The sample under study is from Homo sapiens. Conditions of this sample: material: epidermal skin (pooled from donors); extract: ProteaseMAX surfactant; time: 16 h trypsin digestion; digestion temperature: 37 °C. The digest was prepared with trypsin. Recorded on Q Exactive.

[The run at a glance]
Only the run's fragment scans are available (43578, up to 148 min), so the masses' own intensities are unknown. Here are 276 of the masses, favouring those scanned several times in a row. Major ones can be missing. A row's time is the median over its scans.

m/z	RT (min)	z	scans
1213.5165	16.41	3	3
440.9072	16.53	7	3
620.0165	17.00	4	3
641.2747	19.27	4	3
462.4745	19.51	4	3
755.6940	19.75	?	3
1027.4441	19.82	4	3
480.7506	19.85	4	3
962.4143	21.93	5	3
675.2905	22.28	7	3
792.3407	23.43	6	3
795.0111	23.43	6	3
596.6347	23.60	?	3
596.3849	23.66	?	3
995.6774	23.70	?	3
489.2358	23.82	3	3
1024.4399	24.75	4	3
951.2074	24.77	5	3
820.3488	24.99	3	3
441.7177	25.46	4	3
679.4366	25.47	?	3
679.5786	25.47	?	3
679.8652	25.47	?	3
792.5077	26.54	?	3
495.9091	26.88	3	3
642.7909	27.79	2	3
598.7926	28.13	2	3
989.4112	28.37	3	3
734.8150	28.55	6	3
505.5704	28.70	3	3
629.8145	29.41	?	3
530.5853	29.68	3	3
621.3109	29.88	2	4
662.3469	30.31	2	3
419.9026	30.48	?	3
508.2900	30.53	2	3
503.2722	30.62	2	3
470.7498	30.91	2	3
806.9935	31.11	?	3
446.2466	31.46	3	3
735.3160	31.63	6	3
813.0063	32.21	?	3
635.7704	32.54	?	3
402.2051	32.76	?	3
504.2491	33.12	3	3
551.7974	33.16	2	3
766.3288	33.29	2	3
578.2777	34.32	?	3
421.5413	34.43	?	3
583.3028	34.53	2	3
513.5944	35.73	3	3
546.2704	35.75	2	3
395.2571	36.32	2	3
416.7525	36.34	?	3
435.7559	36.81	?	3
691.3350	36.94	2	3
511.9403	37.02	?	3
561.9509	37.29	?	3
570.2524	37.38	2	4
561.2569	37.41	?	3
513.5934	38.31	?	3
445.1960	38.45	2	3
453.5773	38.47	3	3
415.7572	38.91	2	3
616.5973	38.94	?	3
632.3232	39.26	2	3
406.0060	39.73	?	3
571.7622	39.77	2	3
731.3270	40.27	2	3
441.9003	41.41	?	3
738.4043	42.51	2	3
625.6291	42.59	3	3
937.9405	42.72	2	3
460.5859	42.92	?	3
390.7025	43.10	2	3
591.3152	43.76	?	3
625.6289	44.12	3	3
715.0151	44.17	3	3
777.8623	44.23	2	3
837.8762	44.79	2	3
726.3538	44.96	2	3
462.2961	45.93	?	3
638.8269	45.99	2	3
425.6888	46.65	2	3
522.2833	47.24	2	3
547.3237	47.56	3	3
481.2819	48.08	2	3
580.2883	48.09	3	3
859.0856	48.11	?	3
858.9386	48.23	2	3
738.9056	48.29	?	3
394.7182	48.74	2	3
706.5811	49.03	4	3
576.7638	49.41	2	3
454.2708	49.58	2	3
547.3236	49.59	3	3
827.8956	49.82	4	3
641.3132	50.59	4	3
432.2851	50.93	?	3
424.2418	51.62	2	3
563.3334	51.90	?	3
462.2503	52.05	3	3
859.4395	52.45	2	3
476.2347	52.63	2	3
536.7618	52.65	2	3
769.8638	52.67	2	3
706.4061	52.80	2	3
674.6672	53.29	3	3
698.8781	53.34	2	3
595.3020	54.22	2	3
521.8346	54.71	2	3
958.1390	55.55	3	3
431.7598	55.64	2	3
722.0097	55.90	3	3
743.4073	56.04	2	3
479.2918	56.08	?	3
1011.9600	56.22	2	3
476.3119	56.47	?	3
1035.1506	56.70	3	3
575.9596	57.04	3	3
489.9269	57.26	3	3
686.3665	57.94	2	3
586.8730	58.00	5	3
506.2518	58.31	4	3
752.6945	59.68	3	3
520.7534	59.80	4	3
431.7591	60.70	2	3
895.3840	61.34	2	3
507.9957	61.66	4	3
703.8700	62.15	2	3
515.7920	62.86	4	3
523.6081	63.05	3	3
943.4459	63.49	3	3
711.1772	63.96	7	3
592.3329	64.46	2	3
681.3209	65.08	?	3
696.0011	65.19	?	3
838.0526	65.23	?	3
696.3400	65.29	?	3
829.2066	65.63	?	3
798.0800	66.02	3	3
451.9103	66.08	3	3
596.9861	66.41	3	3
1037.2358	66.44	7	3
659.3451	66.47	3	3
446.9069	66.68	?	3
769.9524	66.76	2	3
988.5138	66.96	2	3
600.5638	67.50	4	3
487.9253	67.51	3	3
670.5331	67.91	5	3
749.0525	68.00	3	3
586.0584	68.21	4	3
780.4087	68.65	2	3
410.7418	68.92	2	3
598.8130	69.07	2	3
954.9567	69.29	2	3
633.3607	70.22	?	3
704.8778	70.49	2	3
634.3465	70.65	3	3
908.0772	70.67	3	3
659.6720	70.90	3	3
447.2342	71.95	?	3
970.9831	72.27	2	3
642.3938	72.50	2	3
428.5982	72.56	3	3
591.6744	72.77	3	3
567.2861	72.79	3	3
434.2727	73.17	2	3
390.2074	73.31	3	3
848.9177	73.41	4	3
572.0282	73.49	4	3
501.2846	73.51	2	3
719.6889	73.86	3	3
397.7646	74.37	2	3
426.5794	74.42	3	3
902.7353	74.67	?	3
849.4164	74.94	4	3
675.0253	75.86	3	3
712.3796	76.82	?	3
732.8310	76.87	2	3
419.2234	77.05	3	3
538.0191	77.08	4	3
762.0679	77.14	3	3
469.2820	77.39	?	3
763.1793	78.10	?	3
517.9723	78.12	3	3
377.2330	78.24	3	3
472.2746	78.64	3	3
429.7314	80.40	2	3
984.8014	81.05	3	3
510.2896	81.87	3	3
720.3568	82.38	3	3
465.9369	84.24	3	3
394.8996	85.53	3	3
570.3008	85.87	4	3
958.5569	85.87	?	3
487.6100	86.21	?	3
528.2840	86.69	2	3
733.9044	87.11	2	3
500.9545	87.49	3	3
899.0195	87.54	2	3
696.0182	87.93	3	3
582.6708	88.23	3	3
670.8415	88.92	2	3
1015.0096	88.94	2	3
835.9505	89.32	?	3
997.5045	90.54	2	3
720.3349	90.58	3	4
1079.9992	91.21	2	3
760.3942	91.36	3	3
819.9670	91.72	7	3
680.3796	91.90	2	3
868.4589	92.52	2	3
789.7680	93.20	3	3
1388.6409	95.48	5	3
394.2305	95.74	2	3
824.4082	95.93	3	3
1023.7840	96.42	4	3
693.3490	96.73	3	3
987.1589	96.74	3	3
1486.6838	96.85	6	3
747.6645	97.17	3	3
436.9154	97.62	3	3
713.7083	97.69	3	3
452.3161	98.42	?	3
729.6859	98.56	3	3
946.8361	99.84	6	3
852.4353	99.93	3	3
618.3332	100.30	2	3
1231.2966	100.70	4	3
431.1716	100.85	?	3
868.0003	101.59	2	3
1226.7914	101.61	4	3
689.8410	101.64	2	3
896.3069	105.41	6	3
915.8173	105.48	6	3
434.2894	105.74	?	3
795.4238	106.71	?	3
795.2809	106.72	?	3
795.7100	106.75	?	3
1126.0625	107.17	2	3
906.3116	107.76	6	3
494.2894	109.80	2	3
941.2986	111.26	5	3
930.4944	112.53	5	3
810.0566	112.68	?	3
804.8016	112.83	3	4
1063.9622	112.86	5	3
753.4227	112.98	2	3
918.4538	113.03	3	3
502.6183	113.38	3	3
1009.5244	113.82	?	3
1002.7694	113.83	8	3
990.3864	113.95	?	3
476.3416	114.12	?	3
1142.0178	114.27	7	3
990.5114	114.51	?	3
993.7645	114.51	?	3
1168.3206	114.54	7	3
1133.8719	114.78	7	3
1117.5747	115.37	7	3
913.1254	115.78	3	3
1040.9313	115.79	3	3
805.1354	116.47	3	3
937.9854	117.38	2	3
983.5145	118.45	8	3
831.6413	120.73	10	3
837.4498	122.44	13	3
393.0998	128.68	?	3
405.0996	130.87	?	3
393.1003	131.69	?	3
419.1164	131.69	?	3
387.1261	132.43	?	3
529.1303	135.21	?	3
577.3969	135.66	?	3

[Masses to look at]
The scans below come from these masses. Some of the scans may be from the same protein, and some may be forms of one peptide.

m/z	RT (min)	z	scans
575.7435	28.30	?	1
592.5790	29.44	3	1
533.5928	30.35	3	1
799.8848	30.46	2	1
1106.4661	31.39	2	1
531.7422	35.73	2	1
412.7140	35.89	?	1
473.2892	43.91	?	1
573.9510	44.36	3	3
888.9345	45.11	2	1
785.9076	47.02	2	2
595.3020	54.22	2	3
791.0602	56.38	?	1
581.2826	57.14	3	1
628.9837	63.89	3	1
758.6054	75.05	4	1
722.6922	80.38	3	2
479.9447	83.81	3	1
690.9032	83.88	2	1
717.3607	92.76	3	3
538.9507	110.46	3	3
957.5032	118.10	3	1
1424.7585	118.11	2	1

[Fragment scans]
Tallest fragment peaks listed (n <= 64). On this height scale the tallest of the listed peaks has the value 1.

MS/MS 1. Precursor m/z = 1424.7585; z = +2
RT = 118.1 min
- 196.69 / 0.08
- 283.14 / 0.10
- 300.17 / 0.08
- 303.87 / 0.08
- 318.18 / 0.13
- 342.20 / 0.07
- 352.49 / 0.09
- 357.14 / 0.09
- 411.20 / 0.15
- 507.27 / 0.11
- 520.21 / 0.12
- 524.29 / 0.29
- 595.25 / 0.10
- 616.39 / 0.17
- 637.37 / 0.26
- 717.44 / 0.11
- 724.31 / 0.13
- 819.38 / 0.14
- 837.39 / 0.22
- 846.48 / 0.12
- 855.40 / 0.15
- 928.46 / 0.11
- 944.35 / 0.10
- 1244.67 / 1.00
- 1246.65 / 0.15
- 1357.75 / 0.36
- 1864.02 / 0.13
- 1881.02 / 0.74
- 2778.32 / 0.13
Peak annotations: [(283.14, "int(PAN)"), (300.17, "int(WL)"), (318.18, "int(GFL)"), (357.14, "b(4)-H2O+"), (520.21, "b(5)-H2O+"), (524.29, "int(PANQI)"), (595.25, "b(6)+"), (616.39, "y(5)+"), (637.37, "int(PANQII)"), (717.44, "y(6)+"), (724.31, "b(7)-H2O+"), (837.39, "b(8)-H2O+"), (846.48, "y(7)+"), (855.40, "b(8)+"), (1244.67, "y(11)+"), (1357.75, "y(12)+"), (1864.02, "y(17)-NH3+"), (1881.02, "y(17)+")]
Best candidate: DTGTYGFLLPANQIIPTAEETWLGLK, 0.90
Source protein: Carboxypeptidase A4 (CPA4, Q9UI42)

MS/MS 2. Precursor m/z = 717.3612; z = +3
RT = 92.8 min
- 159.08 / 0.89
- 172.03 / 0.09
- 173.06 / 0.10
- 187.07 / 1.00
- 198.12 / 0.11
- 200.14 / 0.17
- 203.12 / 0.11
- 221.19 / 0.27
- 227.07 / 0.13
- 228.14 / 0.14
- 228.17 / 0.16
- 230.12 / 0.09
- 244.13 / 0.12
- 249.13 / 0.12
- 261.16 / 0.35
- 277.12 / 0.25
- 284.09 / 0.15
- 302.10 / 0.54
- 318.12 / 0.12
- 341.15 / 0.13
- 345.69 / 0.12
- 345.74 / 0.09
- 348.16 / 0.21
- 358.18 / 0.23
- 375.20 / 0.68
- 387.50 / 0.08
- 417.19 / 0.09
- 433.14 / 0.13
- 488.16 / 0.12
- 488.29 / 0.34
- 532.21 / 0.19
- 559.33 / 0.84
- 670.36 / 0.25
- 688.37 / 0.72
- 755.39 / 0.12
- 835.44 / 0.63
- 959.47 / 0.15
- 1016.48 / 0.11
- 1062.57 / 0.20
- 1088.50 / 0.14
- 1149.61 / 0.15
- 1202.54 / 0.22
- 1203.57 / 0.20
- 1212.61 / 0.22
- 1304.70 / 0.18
Peak annotations: [(159.08, "a(2)+"), (173.06, "int(DG)"), (187.07, "b(2)+"), (200.14, "int(NL-CO)"), (228.14, "int(NL)"), (228.17, "int(VK)"), (244.13, "y(2)-NH3+"), (249.13, "int(FE-CO)"), (261.16, "y(2)+"), (277.12, "int(FE)"), (284.09, "b(3)-H2O+"), (302.10, "b(3)+"), (318.12, "int(GEM)"), (348.16, "int(FEA)"), (358.18, "y(3)-NH3+"), (375.20, "y(3)+"), (417.19, "int(GEMV)"), (433.14, "int(DGEM)"), (488.16, "b(5)+"), (488.29, "y(4)+"), (559.33, "y(5)+"), (670.36, "y(6)-H2O+"), (688.37, "y(6)+"), (835.44, "y(7)+"), (959.47, "b(9)+"), (1062.57, "y(9)+"), (1088.50, "b(10)+"), (1202.54, "b(11)+"), (1304.70, "y(11)+")]
Best candidate: GEDGEMVKLENLFEALNNK, 0.99
Source protein: Caspase-14 (CASP14, P31944)

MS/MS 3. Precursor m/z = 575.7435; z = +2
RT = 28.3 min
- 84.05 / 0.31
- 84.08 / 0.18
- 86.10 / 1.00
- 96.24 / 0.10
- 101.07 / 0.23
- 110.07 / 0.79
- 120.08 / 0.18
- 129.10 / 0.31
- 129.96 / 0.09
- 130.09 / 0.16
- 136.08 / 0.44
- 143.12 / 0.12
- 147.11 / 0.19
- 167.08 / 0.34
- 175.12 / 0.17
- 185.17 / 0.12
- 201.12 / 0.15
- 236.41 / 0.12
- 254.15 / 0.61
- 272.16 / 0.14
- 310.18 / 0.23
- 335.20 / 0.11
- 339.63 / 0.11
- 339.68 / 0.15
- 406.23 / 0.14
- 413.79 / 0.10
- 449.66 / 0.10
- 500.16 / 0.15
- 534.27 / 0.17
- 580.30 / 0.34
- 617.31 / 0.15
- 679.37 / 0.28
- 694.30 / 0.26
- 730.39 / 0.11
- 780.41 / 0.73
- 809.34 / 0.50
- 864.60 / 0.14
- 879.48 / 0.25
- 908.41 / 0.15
Peak annotations: [(84.05, "a(1)+"), (84.08, "Imm-K-NH3"), (101.07, "Imm-Q"), (110.07, "Imm-H"), (129.10, "y(1)-H2O+"), (130.09, "y(1)-NH3+"), (136.08, "Imm-Y"), (147.11, "y(1)+"), (310.18, "y(2)+"), (500.16, "int(DC[+57.0215]SH)"), (534.27, "y(4)+"), (694.30, "y(5)+"), (809.34, "y(6)+"), (908.41, "y(7)+")]
Best candidate: [-17.0265]-QMVDC[+57.0215]SHYK, 0.99
Source protein: Serine protease inhibitor Kazal-type 9 (SPINK9, Q5DT21)

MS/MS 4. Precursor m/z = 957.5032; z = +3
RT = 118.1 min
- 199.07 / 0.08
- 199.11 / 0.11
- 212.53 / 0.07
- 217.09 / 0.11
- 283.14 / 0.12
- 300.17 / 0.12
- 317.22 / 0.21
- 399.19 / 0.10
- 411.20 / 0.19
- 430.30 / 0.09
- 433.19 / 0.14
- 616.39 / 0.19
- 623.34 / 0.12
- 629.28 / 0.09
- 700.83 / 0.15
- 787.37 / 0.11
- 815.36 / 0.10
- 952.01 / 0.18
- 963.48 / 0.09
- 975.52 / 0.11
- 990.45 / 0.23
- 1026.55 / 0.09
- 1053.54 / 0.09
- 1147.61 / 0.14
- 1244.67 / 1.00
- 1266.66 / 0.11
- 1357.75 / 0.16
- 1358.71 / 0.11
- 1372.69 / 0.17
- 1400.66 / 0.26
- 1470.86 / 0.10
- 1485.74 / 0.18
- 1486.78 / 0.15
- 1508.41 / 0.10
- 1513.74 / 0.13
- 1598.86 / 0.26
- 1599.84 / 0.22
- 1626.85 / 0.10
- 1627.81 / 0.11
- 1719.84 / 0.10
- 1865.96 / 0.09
Peak annotations: [(199.11, "int(PT)"), (283.14, "int(PAN)"), (317.22, "y(3)+"), (411.20, "int(PANQ)"), (430.30, "y(4)+"), (616.39, "y(5)+"), (629.28, "int(PTAEET)"), (975.52, "y(8)+"), (990.45, "b(9)+"), (1147.61, "y(10)+"), (1244.67, "y(11)+"), (1357.75, "y(12)+"), (1358.71, "y(25)-NH3++"), (1400.66, "b(13)+"), (1485.74, "a(14)+"), (1513.74, "b(14)+"), (1626.85, "b(15)+")]
Best candidate: DTGTYGFLLPANQIIPTAEETWLGLK, carrying a sodium ion in place of a proton (+21.982 Da) at an undetermined site, 0.40
Source protein: Carboxypeptidase A4 (CPA4, Q9UI42), if the peptide is right

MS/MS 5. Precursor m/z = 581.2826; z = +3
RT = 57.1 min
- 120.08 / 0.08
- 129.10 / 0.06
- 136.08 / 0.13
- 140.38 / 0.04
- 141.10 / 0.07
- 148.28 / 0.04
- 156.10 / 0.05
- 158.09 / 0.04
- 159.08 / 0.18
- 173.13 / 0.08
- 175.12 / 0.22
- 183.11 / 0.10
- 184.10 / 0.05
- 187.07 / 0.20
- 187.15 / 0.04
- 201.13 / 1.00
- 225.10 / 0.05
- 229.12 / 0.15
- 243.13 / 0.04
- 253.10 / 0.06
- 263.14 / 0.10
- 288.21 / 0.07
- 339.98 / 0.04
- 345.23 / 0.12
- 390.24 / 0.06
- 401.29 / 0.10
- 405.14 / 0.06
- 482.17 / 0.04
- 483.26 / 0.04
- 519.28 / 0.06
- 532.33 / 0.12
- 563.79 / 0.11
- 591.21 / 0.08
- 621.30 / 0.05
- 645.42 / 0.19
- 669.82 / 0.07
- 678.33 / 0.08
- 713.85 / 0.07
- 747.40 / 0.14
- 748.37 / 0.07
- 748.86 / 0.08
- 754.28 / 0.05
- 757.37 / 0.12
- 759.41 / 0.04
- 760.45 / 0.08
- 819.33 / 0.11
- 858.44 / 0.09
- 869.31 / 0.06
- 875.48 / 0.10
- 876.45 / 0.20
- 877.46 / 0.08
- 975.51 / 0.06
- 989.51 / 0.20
Peak annotations: [(158.09, "y(1)-NH3+"), (159.08, "int(SA)"), (175.12, "y(1)+"), (201.13, "a(2)+"), (225.10, "int(DH-CO)"), (229.12, "b(2)+"), (253.10, "int(DH)"), (288.21, "y(2)+"), (401.29, "y(3)+"), (482.17, "int(DHND)"), (532.33, "y(4)+"), (563.79, "y(9)++"), (621.30, "y(10)++"), (645.42, "y(5)+"), (669.82, "y(11)-NH3++"), (678.33, "y(11)++"), (713.85, "y(12)++"), (748.86, "y(13)-NH3++"), (757.37, "y(13)++"), (760.45, "y(6)+"), (858.44, "y(7)-NH3+"), (875.48, "y(7)+"), (989.51, "y(8)+")]
Best candidate: DLSANDHNDDIMLIR, 0.99
Source protein: Kallikrein-9 (KLK9, Q9UKQ9)

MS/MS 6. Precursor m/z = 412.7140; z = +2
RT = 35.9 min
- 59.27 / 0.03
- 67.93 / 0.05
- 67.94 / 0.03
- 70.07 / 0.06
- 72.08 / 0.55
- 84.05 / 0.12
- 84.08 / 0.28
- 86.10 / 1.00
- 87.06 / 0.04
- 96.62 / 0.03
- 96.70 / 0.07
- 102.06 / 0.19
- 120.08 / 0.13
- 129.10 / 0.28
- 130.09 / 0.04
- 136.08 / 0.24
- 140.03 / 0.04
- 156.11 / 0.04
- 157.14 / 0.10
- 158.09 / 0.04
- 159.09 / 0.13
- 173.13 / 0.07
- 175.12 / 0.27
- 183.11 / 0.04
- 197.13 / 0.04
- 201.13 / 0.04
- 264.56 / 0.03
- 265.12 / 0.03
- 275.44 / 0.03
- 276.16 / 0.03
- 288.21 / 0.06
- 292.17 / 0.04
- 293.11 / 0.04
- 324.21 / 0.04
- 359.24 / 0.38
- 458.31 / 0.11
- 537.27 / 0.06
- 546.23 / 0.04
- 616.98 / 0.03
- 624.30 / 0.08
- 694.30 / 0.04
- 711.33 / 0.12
Peak annotations: [(72.08, "Imm-V"), (158.09, "y(1)-NH3+"), (173.13, "a(2)+"), (175.12, "y(1)+"), (183.11, "b(2)-H2O+"), (201.13, "b(2)+"), (537.27, "y(5)+"), (624.30, "y(6)+")]
Best candidate: TVSSSSTR, 0.90
Source protein: Coiled-coil domain-containing protein 178 (CCDC178, Q5BJE1)

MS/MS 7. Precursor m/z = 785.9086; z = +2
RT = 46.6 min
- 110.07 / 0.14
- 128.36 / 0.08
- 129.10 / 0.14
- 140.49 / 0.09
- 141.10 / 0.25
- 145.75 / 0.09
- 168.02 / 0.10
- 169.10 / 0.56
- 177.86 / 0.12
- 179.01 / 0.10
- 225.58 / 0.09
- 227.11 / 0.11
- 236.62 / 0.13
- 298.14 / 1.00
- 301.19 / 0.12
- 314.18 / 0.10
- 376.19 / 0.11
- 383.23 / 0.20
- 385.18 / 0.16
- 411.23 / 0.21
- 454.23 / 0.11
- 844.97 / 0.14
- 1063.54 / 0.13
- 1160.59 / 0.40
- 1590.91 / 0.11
Peak annotations: [(129.10, "y(1)-H2O+"), (141.10, "a(2)+"), (169.10, "b(2)+"), (227.11, "int(PE)"), (298.14, "b(3)+"), (314.18, "int(AEL)"), (376.19, "y(3)+"), (383.23, "a(4)+"), (385.18, "int(PEGT)"), (411.23, "b(4)+"), (1063.54, "y(10)+"), (1160.59, "y(11)+")]
Best candidate: PAELPEGTSLTVDNK, 0.90
Source protein: Transcriptional activator protein Pur-alpha (PURA, Q00577)

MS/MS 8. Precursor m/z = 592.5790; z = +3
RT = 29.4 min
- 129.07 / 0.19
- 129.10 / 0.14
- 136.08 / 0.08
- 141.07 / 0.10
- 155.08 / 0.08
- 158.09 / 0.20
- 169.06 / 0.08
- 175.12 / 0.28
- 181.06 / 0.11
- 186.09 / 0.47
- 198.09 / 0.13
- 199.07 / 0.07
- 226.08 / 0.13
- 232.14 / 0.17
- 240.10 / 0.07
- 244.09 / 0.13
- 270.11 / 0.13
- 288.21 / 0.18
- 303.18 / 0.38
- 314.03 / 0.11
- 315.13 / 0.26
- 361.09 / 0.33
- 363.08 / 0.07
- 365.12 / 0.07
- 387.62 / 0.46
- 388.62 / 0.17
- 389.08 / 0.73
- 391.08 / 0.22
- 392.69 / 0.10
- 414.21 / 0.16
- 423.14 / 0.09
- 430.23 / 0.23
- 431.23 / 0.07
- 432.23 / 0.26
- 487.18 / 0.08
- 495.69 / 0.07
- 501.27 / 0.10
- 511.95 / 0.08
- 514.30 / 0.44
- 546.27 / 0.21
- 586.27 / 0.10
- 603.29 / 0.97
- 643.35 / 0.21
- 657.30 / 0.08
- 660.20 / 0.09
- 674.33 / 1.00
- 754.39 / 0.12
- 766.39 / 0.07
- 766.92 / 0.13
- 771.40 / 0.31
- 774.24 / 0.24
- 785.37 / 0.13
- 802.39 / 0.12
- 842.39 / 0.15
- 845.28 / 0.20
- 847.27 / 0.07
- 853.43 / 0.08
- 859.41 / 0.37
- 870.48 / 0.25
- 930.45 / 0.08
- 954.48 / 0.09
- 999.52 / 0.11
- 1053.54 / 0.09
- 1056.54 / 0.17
Peak annotations: -
Best candidate: unidentified

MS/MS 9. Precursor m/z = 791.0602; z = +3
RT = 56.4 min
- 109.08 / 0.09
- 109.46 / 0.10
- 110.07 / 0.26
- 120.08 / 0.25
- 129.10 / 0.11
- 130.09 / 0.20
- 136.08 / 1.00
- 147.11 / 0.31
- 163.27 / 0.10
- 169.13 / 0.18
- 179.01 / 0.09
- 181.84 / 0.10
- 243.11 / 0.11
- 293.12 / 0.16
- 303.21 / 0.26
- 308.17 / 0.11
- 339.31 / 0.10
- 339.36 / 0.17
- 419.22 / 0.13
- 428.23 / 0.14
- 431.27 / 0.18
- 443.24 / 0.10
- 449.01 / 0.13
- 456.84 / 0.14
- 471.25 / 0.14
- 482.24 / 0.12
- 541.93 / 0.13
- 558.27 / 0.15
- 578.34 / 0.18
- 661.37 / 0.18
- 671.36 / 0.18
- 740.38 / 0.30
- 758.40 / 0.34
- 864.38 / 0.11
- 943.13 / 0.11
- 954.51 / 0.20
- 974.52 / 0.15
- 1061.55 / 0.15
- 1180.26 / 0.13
Peak annotations: [(110.07, "Imm-H"), (120.08, "Imm-F"), (129.10, "y(1)-H2O+"), (130.09, "y(1)-NH3+"), (136.08, "Imm-Y"), (147.11, "y(1)+"), (293.12, "int(YE)"), (303.21, "y(3)+"), (308.17, "b(3)+"), (419.22, "b(8)-H2O++"), (428.23, "b(8)++"), (431.27, "y(4)+"), (443.24, "a(4)+"), (471.25, "b(4)+"), (558.27, "b(5)+"), (578.34, "y(5)+"), (661.37, "y(6)-CH4SO+"), (671.36, "b(6)+"), (740.38, "b(7)-H2O+"), (758.40, "b(7)+"), (954.51, "b(9)+"), (974.52, "y(9)-CH4SO+"), (1061.55, "y(10)-CH4SO+")]
Best candidate: LGHYSLSPVYESGQQM[+15.9949]FQGVK, 0.99
Source protein: Kallikrein-5 (KLK5, Q9Y337)

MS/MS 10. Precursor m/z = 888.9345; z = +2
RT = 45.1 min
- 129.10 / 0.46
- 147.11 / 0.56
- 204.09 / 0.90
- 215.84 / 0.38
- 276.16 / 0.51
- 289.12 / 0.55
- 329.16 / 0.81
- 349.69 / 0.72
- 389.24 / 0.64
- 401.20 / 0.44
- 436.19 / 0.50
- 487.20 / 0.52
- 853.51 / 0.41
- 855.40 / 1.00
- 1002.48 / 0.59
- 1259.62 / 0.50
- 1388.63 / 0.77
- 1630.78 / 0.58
Peak annotations: [(129.10, "y(1)-H2O+"), (147.11, "y(1)+"), (276.16, "y(2)+"), (329.16, "b(2)+"), (389.24, "y(3)+"), (855.40, "b(7)+"), (1002.48, "b(8)+"), (1388.63, "b(11)+")]
Best candidate: [+57.0215]-RDPTAEQFQEELEK, 0.30
Source protein: Caspase-14 (CASP14, P31944), if the peptide is right

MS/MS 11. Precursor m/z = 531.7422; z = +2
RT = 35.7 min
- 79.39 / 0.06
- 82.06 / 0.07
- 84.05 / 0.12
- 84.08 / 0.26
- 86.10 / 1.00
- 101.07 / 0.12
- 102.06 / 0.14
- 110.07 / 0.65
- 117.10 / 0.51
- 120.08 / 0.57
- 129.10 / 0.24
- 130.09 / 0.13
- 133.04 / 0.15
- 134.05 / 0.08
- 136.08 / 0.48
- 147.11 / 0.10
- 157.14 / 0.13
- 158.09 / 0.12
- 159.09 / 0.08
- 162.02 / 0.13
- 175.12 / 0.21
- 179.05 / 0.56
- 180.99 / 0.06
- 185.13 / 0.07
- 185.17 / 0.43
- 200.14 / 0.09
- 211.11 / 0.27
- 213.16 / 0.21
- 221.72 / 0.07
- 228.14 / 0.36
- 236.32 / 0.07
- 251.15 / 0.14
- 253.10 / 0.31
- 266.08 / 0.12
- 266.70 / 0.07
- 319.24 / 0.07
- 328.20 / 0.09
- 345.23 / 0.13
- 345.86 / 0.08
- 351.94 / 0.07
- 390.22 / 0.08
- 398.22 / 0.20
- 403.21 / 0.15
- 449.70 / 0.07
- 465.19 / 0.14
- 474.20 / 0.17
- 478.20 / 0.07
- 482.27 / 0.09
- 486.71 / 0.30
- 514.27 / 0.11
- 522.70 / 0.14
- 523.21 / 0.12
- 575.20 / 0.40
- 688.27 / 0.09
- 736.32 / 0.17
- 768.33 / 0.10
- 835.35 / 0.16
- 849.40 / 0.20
Peak annotations: [(84.05, "Imm-Q-NH3"), (86.10, "Imm-L/I"), (101.07, "Imm-Q"), (110.07, "Imm-H"), (120.08, "Imm-F"), (133.04, "Imm-C(cam)"), (179.05, "y(1)+"), (200.14, "a(2)+"), (211.11, "b(2)-NH3+"), (228.14, "b(2)+"), (266.08, "y(2)+"), (398.22, "int(FLH)"), (575.20, "y(5)+"), (688.27, "y(6)+"), (835.35, "y(7)+")]
Best candidate: VQFLHDGSC[+57.0215], 0.99
Source protein: Serine protease inhibitor Kazal-type 7 (SPINK7, P58062)

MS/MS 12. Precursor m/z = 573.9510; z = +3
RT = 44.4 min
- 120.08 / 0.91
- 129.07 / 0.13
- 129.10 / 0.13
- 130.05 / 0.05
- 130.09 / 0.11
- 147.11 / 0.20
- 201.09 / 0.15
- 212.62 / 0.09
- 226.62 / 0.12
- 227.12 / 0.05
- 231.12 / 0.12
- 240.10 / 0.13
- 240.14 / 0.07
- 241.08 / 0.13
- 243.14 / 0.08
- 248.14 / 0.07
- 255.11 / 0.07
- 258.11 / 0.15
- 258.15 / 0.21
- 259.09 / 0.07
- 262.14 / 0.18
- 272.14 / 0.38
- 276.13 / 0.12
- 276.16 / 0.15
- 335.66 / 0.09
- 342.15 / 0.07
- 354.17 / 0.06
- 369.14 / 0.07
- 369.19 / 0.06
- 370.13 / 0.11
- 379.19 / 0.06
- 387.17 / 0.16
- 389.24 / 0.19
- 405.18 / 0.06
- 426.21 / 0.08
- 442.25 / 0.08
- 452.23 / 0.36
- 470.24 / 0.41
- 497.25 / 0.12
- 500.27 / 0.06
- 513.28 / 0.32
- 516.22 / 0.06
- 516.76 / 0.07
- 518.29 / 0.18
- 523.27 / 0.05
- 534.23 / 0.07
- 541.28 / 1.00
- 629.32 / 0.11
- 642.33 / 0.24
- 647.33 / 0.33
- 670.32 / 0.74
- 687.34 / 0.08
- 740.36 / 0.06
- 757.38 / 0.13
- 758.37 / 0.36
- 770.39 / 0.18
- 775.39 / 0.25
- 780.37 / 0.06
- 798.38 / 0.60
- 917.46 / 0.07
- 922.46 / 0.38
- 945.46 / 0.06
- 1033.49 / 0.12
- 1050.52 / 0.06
Peak annotations: [(120.08, "Imm-F"), (129.10, "y(1)-H2O+"), (130.09, "y(1)-NH3+"), (147.11, "y(1)+"), (201.09, "int(AE)"), (226.62, "b(4)-H2O++"), (240.10, "int(EQ-H2O)"), (241.08, "int(EE-H2O)"), (243.14, "int(EL)"), (255.11, "b(2)-NH3+"), (258.11, "int(EQ)"), (258.15, "y(2)-H2O+"), (259.09, "int(EE)"), (262.14, "b(5)-H2O++"), (272.14, "b(2)+"), (335.66, "b(6)++"), (369.19, "b(3)+"), (379.19, "y(6)-H2O++"), (389.24, "y(3)+"), (405.18, "int(EQF)"), (442.25, "a(4)+"), (452.23, "b(4)-H2O+"), (470.24, "b(4)+"), (500.27, "y(4)-H2O+"), (513.28, "a(5)+"), (516.76, "y(8)-H2O++"), (518.29, "y(4)+"), (523.27, "b(5)-H2O+"), (534.23, "int(FQEE)"), (541.28, "b(5)+"), (629.32, "y(5)-H2O+"), (642.33, "a(6)+"), (647.33, "y(5)+"), (670.32, "b(6)+"), (757.38, "y(6)-H2O+"), (758.37, "y(6)-NH3+"), (770.39, "a(7)+"), (775.39, "y(6)+"), (780.37, "b(7)-H2O+"), (798.38, "b(7)+"), (917.46, "a(8)+"), (922.46, "y(7)+"), (945.46, "b(8)+"), (1033.49, "y(8)-NH3+"), (1050.52, "y(8)+")]
Best candidate: RDPTAEQFQEELEK, 0.99
Source protein: Caspase-14 (CASP14, P31944)

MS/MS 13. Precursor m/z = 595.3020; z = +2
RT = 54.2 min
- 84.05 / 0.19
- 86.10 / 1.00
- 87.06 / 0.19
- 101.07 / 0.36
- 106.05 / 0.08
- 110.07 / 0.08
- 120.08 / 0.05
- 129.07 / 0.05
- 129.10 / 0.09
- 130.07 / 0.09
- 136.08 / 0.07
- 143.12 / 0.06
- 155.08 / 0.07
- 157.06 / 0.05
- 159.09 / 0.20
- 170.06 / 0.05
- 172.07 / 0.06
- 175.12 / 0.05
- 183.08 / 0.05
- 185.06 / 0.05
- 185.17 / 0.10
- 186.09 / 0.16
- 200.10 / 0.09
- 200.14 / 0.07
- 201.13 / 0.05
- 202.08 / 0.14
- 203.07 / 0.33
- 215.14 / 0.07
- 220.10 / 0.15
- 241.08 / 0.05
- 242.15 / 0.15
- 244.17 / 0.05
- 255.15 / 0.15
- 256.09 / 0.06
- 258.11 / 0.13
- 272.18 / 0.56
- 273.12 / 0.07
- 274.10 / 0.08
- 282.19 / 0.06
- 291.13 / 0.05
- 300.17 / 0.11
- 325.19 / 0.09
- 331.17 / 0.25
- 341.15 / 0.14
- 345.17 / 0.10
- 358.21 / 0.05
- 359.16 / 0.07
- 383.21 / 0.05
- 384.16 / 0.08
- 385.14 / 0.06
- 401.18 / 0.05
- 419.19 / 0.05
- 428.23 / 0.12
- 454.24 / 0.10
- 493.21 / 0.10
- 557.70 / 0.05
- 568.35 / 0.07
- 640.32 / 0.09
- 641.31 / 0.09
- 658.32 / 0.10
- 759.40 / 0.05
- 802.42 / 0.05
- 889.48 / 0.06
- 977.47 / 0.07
Peak annotations: [(84.05, "Imm-E-H2O"), (86.10, "Imm-L/I"), (87.06, "Imm-N"), (101.07, "Imm-Q"), (106.05, "y(1)+"), (159.09, "Imm-W"), (186.09, "int(AN)"), (200.10, "int(QA)"), (202.08, "y(2)-H2O+"), (203.07, "y(2)-NH3+"), (215.14, "int(TI)"), (220.10, "y(2)+"), (242.15, "int(IQ)"), (258.11, "int(QE)"), (272.18, "a(2)+"), (273.12, "y(3)-H2O+"), (274.10, "y(3)-NH3+"), (291.13, "y(3)+"), (300.17, "b(2)+"), (341.15, "int(QET-H2O)"), (359.16, "int(QET)"), (401.18, "y(4)-H2O+"), (419.19, "y(4)+"), (428.23, "b(3)+"), (640.32, "b(5)-H2O+"), (658.32, "b(5)+")]
Best candidate: WIQETIQANS, 0.99
Source protein: Kallikrein-5 (KLK5, Q9Y337)

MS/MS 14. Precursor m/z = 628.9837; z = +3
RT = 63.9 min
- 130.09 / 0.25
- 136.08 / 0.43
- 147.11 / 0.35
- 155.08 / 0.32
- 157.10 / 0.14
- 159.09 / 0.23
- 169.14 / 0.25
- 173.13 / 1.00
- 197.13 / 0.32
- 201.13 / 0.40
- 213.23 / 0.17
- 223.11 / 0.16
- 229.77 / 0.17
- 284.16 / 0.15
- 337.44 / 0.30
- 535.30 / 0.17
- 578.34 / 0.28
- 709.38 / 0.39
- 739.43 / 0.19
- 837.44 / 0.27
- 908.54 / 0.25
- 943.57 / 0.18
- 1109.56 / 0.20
Peak annotations: [(130.09, "y(1)-NH3+"), (136.08, "Imm-Y"), (147.11, "y(1)+"), (157.10, "int(GV)"), (169.14, "int(PV-CO)"), (173.13, "a(2)+"), (197.13, "int(PV)"), (201.13, "b(2)+"), (284.16, "int(SPV)"), (578.34, "y(5)+"), (709.38, "y(6)+"), (837.44, "y(7)+"), (1109.56, "y(10)+")]
Best candidate: SLSPVYESGQQMFQGVK, 0.90
Source protein: Kallikrein-5 (KLK5, Q9Y337)

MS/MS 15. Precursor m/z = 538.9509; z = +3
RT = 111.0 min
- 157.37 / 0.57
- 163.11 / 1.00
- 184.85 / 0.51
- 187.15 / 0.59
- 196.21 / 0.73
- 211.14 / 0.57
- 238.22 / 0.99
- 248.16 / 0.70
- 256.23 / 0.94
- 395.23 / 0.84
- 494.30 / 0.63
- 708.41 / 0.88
Peak annotations: [(248.16, "y(2)+"), (395.23, "y(3)+"), (494.30, "y(4)+"), (708.41, "y(6)+")]
Best candidate: GSC[+57.0215]FIQTLVDVFTK, 0.90
Source protein: Caspase-14 (CASP14, P31944)

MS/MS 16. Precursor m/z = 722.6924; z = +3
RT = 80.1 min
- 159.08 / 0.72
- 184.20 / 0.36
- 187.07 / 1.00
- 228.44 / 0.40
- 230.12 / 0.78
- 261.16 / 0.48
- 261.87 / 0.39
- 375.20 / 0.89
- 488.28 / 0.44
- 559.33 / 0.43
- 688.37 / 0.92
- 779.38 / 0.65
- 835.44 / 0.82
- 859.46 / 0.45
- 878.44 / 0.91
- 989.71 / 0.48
Compared with scan 2, the neutral mass is about 15.99 Da heavier. Shared peaks include that scan's b(2)+, y(2)+, y(3)+, y(4)+, y(5)+, y(6)+ and y(7)+.
Peak annotations: [(159.08, "a(2)+"), (187.07, "b(2)+"), (261.16, "y(2)+"), (375.20, "y(3)+"), (488.28, "y(4)+"), (559.33, "y(5)+"), (688.37, "y(6)+"), (835.44, "y(7)+")]
Best candidate: GEDGEM[+15.9949]VKLENLFEALNNK, 0.90
Source protein: Caspase-14 (CASP14, P31944)

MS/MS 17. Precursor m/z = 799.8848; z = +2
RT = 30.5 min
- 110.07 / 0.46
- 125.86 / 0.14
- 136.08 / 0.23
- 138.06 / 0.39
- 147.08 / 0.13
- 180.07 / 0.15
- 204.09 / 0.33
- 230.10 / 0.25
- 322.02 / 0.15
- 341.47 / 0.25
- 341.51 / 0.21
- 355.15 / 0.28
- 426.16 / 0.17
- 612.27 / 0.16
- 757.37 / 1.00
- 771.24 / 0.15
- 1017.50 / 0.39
Peak annotations: [(136.08, "Imm-Y"), (230.10, "a(2)+"), (355.15, "b(3)+"), (757.37, "y(6)+"), (1017.50, "y(8)+")]
Best candidate: C[+57.0215]PPVQPYPPC[+57.0215]QQK, 0.90
Source protein: Small proline-rich protein 2G (SPRR2G, Q9BYE4)

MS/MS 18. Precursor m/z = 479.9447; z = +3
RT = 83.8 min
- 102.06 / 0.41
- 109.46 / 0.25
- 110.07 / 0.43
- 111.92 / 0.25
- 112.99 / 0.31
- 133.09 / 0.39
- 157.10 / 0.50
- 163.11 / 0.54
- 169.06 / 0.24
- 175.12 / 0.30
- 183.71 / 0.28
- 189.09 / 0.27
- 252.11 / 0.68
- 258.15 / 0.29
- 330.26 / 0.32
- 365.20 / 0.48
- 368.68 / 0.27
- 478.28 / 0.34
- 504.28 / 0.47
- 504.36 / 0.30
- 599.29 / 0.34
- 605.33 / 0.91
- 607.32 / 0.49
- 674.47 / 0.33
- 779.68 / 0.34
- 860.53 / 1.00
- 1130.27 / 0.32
Peak annotations: [(102.06, "Imm-E"), (110.07, "Imm-H"), (175.12, "y(1)+"), (252.11, "b(2)+"), (365.20, "b(3)+"), (478.28, "b(4)+"), (504.28, "y(4)+"), (605.33, "y(5)+"), (607.32, "b(5)+")]
Best candidate: [+57.0215]-GHILELLTEVTR, 0.45; else GH[+57.0215]ILELLTEVTR, 0.30
Source protein: Caspase-14 (CASP14, P31944), if the peptide is right

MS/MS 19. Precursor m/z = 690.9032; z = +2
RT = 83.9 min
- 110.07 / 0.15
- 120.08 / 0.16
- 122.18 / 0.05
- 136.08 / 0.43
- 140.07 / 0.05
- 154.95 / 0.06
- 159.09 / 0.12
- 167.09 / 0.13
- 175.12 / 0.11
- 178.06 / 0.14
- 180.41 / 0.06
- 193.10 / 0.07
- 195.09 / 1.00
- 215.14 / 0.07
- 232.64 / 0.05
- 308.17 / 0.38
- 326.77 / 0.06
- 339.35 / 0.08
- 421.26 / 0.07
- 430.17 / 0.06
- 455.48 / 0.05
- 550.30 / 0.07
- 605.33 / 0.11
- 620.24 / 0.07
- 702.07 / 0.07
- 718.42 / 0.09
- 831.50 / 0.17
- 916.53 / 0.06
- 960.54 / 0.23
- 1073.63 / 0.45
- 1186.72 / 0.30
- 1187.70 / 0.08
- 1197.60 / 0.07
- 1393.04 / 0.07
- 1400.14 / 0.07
Peak annotations: [(110.07, "Imm-H"), (167.09, "a(2)+"), (175.12, "y(1)+"), (195.09, "b(2)+"), (215.14, "int(LT)"), (308.17, "b(3)+"), (421.26, "b(4)+"), (605.33, "y(5)+"), (718.42, "y(6)+"), (831.50, "y(7)+"), (960.54, "y(8)+"), (1073.63, "y(9)+"), (1186.72, "y(10)+")]
Best candidate: GHILELLTEVTR, 0.99
Source protein: Caspase-14 (CASP14, P31944)

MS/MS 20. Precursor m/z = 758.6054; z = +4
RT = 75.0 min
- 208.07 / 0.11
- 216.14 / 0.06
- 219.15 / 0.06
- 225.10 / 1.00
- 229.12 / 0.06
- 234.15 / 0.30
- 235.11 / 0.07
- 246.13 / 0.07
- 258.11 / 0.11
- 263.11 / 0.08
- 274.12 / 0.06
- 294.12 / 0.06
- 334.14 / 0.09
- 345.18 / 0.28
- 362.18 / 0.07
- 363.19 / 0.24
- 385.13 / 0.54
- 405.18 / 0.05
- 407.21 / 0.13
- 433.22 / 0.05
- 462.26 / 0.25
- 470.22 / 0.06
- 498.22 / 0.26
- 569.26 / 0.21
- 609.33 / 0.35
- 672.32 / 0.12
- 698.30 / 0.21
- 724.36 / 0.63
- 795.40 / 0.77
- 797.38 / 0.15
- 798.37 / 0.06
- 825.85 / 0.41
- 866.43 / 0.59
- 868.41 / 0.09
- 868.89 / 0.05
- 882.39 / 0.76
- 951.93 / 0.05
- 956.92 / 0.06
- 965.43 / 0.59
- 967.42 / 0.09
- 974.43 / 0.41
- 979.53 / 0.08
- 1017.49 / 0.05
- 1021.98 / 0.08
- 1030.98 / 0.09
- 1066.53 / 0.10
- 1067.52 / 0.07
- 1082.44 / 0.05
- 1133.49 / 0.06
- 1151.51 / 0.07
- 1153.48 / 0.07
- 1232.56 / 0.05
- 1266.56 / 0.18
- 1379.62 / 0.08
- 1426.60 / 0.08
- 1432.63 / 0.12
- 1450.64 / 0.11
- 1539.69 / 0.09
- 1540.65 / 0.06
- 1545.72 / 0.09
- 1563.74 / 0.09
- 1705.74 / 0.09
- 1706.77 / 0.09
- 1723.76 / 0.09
Peak annotations: -
Best candidate: no confident match

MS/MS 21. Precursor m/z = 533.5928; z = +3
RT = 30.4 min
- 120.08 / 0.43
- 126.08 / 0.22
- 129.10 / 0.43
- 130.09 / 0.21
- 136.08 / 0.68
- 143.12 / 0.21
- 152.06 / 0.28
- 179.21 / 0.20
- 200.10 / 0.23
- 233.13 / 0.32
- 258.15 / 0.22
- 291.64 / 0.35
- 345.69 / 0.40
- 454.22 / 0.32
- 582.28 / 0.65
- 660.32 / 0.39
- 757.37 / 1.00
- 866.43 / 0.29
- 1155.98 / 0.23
Peak annotations: [(129.10, "y(1)-H2O+"), (130.09, "y(1)-NH3+"), (136.08, "Imm-Y"), (258.15, "y(2)-NH3+"), (454.22, "b(4)+"), (582.28, "b(5)+"), (660.32, "y(5)+"), (757.37, "y(6)+")]
Best candidate: C[+57.0215]PPVQPYPPC[+57.0215]QQK, 0.90
Source protein: Small proline-rich protein 2G (SPRR2G, Q9BYE4)

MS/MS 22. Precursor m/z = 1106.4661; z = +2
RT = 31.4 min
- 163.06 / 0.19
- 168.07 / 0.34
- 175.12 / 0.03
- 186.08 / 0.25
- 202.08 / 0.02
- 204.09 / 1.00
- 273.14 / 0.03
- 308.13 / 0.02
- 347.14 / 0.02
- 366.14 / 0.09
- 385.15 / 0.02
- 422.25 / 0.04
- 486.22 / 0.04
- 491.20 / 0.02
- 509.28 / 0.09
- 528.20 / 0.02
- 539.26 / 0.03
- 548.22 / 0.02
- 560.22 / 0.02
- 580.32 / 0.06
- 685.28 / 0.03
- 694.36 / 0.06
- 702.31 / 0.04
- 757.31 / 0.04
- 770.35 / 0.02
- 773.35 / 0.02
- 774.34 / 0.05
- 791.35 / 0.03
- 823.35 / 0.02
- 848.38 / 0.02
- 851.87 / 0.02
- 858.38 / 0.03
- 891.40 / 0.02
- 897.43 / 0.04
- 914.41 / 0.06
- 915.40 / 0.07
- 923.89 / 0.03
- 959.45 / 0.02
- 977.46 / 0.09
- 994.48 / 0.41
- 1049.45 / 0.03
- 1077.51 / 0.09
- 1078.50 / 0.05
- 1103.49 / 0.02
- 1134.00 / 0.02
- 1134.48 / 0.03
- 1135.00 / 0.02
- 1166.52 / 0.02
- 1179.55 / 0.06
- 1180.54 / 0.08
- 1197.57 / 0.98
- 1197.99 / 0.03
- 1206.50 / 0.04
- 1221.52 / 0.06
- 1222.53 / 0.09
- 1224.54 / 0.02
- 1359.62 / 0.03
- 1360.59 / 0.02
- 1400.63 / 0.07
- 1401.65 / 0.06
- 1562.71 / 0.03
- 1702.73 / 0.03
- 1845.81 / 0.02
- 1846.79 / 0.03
Peak annotations: [(168.07, "HexNAc-2H2O"), (186.08, "HexNAc-H2O"), (204.09, "HexNAc"), (273.14, "a(2)+"), (366.14, "HexHexNAc"), (422.25, "y(4)+"), (486.22, "b(4)+"), (509.28, "y(5)+"), (528.20, "Hex2HexNAc"), (580.32, "y(6)+"), (694.36, "y(7)+"), (702.31, "b(6)-H2O+"), (774.34, "b(7)-NH3+"), (791.35, "b(7)+"), (848.38, "b(8)+"), (994.48, "Y0+"), (1197.57, "Y1+"), (1400.63, "Y2+"), (1562.71, "Y3+")]
Best candidate: NWNASFAGK plus an N-glycan near 1216 Da; its composition is open, taking the precursor as the M+1 isotope peak, 0.90
Source protein: Carboxypeptidase A4 (CPA4, Q9UI42)

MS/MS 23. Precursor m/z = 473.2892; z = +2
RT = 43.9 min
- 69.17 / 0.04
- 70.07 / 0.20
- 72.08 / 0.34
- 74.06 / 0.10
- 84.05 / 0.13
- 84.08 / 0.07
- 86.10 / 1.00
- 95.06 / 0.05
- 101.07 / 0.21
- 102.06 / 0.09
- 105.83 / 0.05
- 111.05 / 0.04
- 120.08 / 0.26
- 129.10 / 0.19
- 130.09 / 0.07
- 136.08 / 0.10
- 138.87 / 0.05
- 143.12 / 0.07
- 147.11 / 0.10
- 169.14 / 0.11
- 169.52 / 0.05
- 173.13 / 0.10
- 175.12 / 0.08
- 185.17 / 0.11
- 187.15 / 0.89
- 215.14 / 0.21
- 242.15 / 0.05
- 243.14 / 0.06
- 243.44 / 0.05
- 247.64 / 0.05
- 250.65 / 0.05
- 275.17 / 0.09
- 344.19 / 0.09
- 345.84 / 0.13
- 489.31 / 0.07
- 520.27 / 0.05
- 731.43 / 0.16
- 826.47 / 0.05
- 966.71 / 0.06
Peak annotations: [(74.06, "a(1)+"), (84.05, "Imm-E-H2O"), (84.08, "Imm-K-NH3"), (86.10, "Imm-L/I"), (101.07, "Imm-Q"), (102.06, "Imm-E"), (129.10, "y(1)-H2O+"), (130.09, "y(1)-NH3+"), (147.11, "y(1)+"), (187.15, "a(2)+"), (215.14, "b(2)+"), (242.15, "int(LQ)"), (243.14, "int(LE)"), (275.17, "y(2)+"), (489.31, "y(4)+"), (731.43, "y(6)+")]
Best candidate: TLLETLQK, 0.70
Source protein: Prenylcysteine oxidase 1 (PCYOX1, Q9UHG3), if the peptide is right

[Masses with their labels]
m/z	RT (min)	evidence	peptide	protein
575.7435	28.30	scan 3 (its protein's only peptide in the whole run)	[-17.0265]-QMVDC[+57.0215]SHYK	SPINK9 (rests on one peptide)
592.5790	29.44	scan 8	unlabelled	-
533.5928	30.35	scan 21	C[+57.0215]PPVQPYPPC[+57.0215]QQK	SPRR2G
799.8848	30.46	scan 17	C[+57.0215]PPVQPYPPC[+57.0215]QQK	SPRR2G
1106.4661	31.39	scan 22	NWNASFAGK plus an N-glycan near 1216 Da; its composition is open, taking the precursor as the M+1 isotope peak	CPA4
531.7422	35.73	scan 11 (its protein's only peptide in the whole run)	VQFLHDGSC[+57.0215]	SPINK7 (rests on one peptide)
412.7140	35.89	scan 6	TVSSSSTR	CCDC178
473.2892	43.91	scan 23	TLLETLQK (uncertain)	PCYOX1, if the peptide is right
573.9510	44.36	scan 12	RDPTAEQFQEELEK	CASP14
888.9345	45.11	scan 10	[+57.0215]-RDPTAEQFQEELEK (only a guess)	CASP14, if the peptide is right
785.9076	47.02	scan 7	PAELPEGTSLTVDNK	PURA
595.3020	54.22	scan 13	WIQETIQANS	KLK5
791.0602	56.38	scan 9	LGHYSLSPVYESGQQM[+15.9949]FQGVK	KLK5
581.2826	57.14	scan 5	DLSANDHNDDIMLIR	KLK9
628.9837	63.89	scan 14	SLSPVYESGQQMFQGVK	KLK5
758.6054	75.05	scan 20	unlabelled	-
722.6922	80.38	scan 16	GEDGEM[+15.9949]VKLENLFEALNNK	CASP14
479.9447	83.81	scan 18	[+57.0215]-GHILELLTEVTR (only a guess)	CASP14, if the peptide is right
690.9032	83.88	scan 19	GHILELLTEVTR	CASP14
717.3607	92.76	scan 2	GEDGEMVKLENLFEALNNK	CASP14
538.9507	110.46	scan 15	GSC[+57.0215]FIQTLVDVFTK	CASP14
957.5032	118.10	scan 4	DTGTYGFLLPANQIIPTAEETWLGLK with a sodium ion in place of a proton (+21.982 Da); the site is not settled (only a guess)	CPA4, if the peptide is right
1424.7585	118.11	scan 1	DTGTYGFLLPANQIIPTAEETWLGLK	CPA4

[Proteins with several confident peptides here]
- Scans 1 and 22: 2 peptides of Carboxypeptidase A4 (CPA4, Q9UI42). These scans cover residues 258-266 and 385-410 of its 421 residues. Scan 4 may belong here too.
- Scans 2, 12, 15, 16 and 19: 4 peptides of Caspase-14 (CASP14, P31944). These scans cover residues 54-67, 97-115, 184-197 and 200-211 of its 242 residues. Scans 10 and 18 may belong here too.
- Scans 9, 13 and 14: 3 peptides of Kallikrein-5 (KLK5, Q9Y337). These scans cover residues 118-138 and 284-293 of its 293 residues.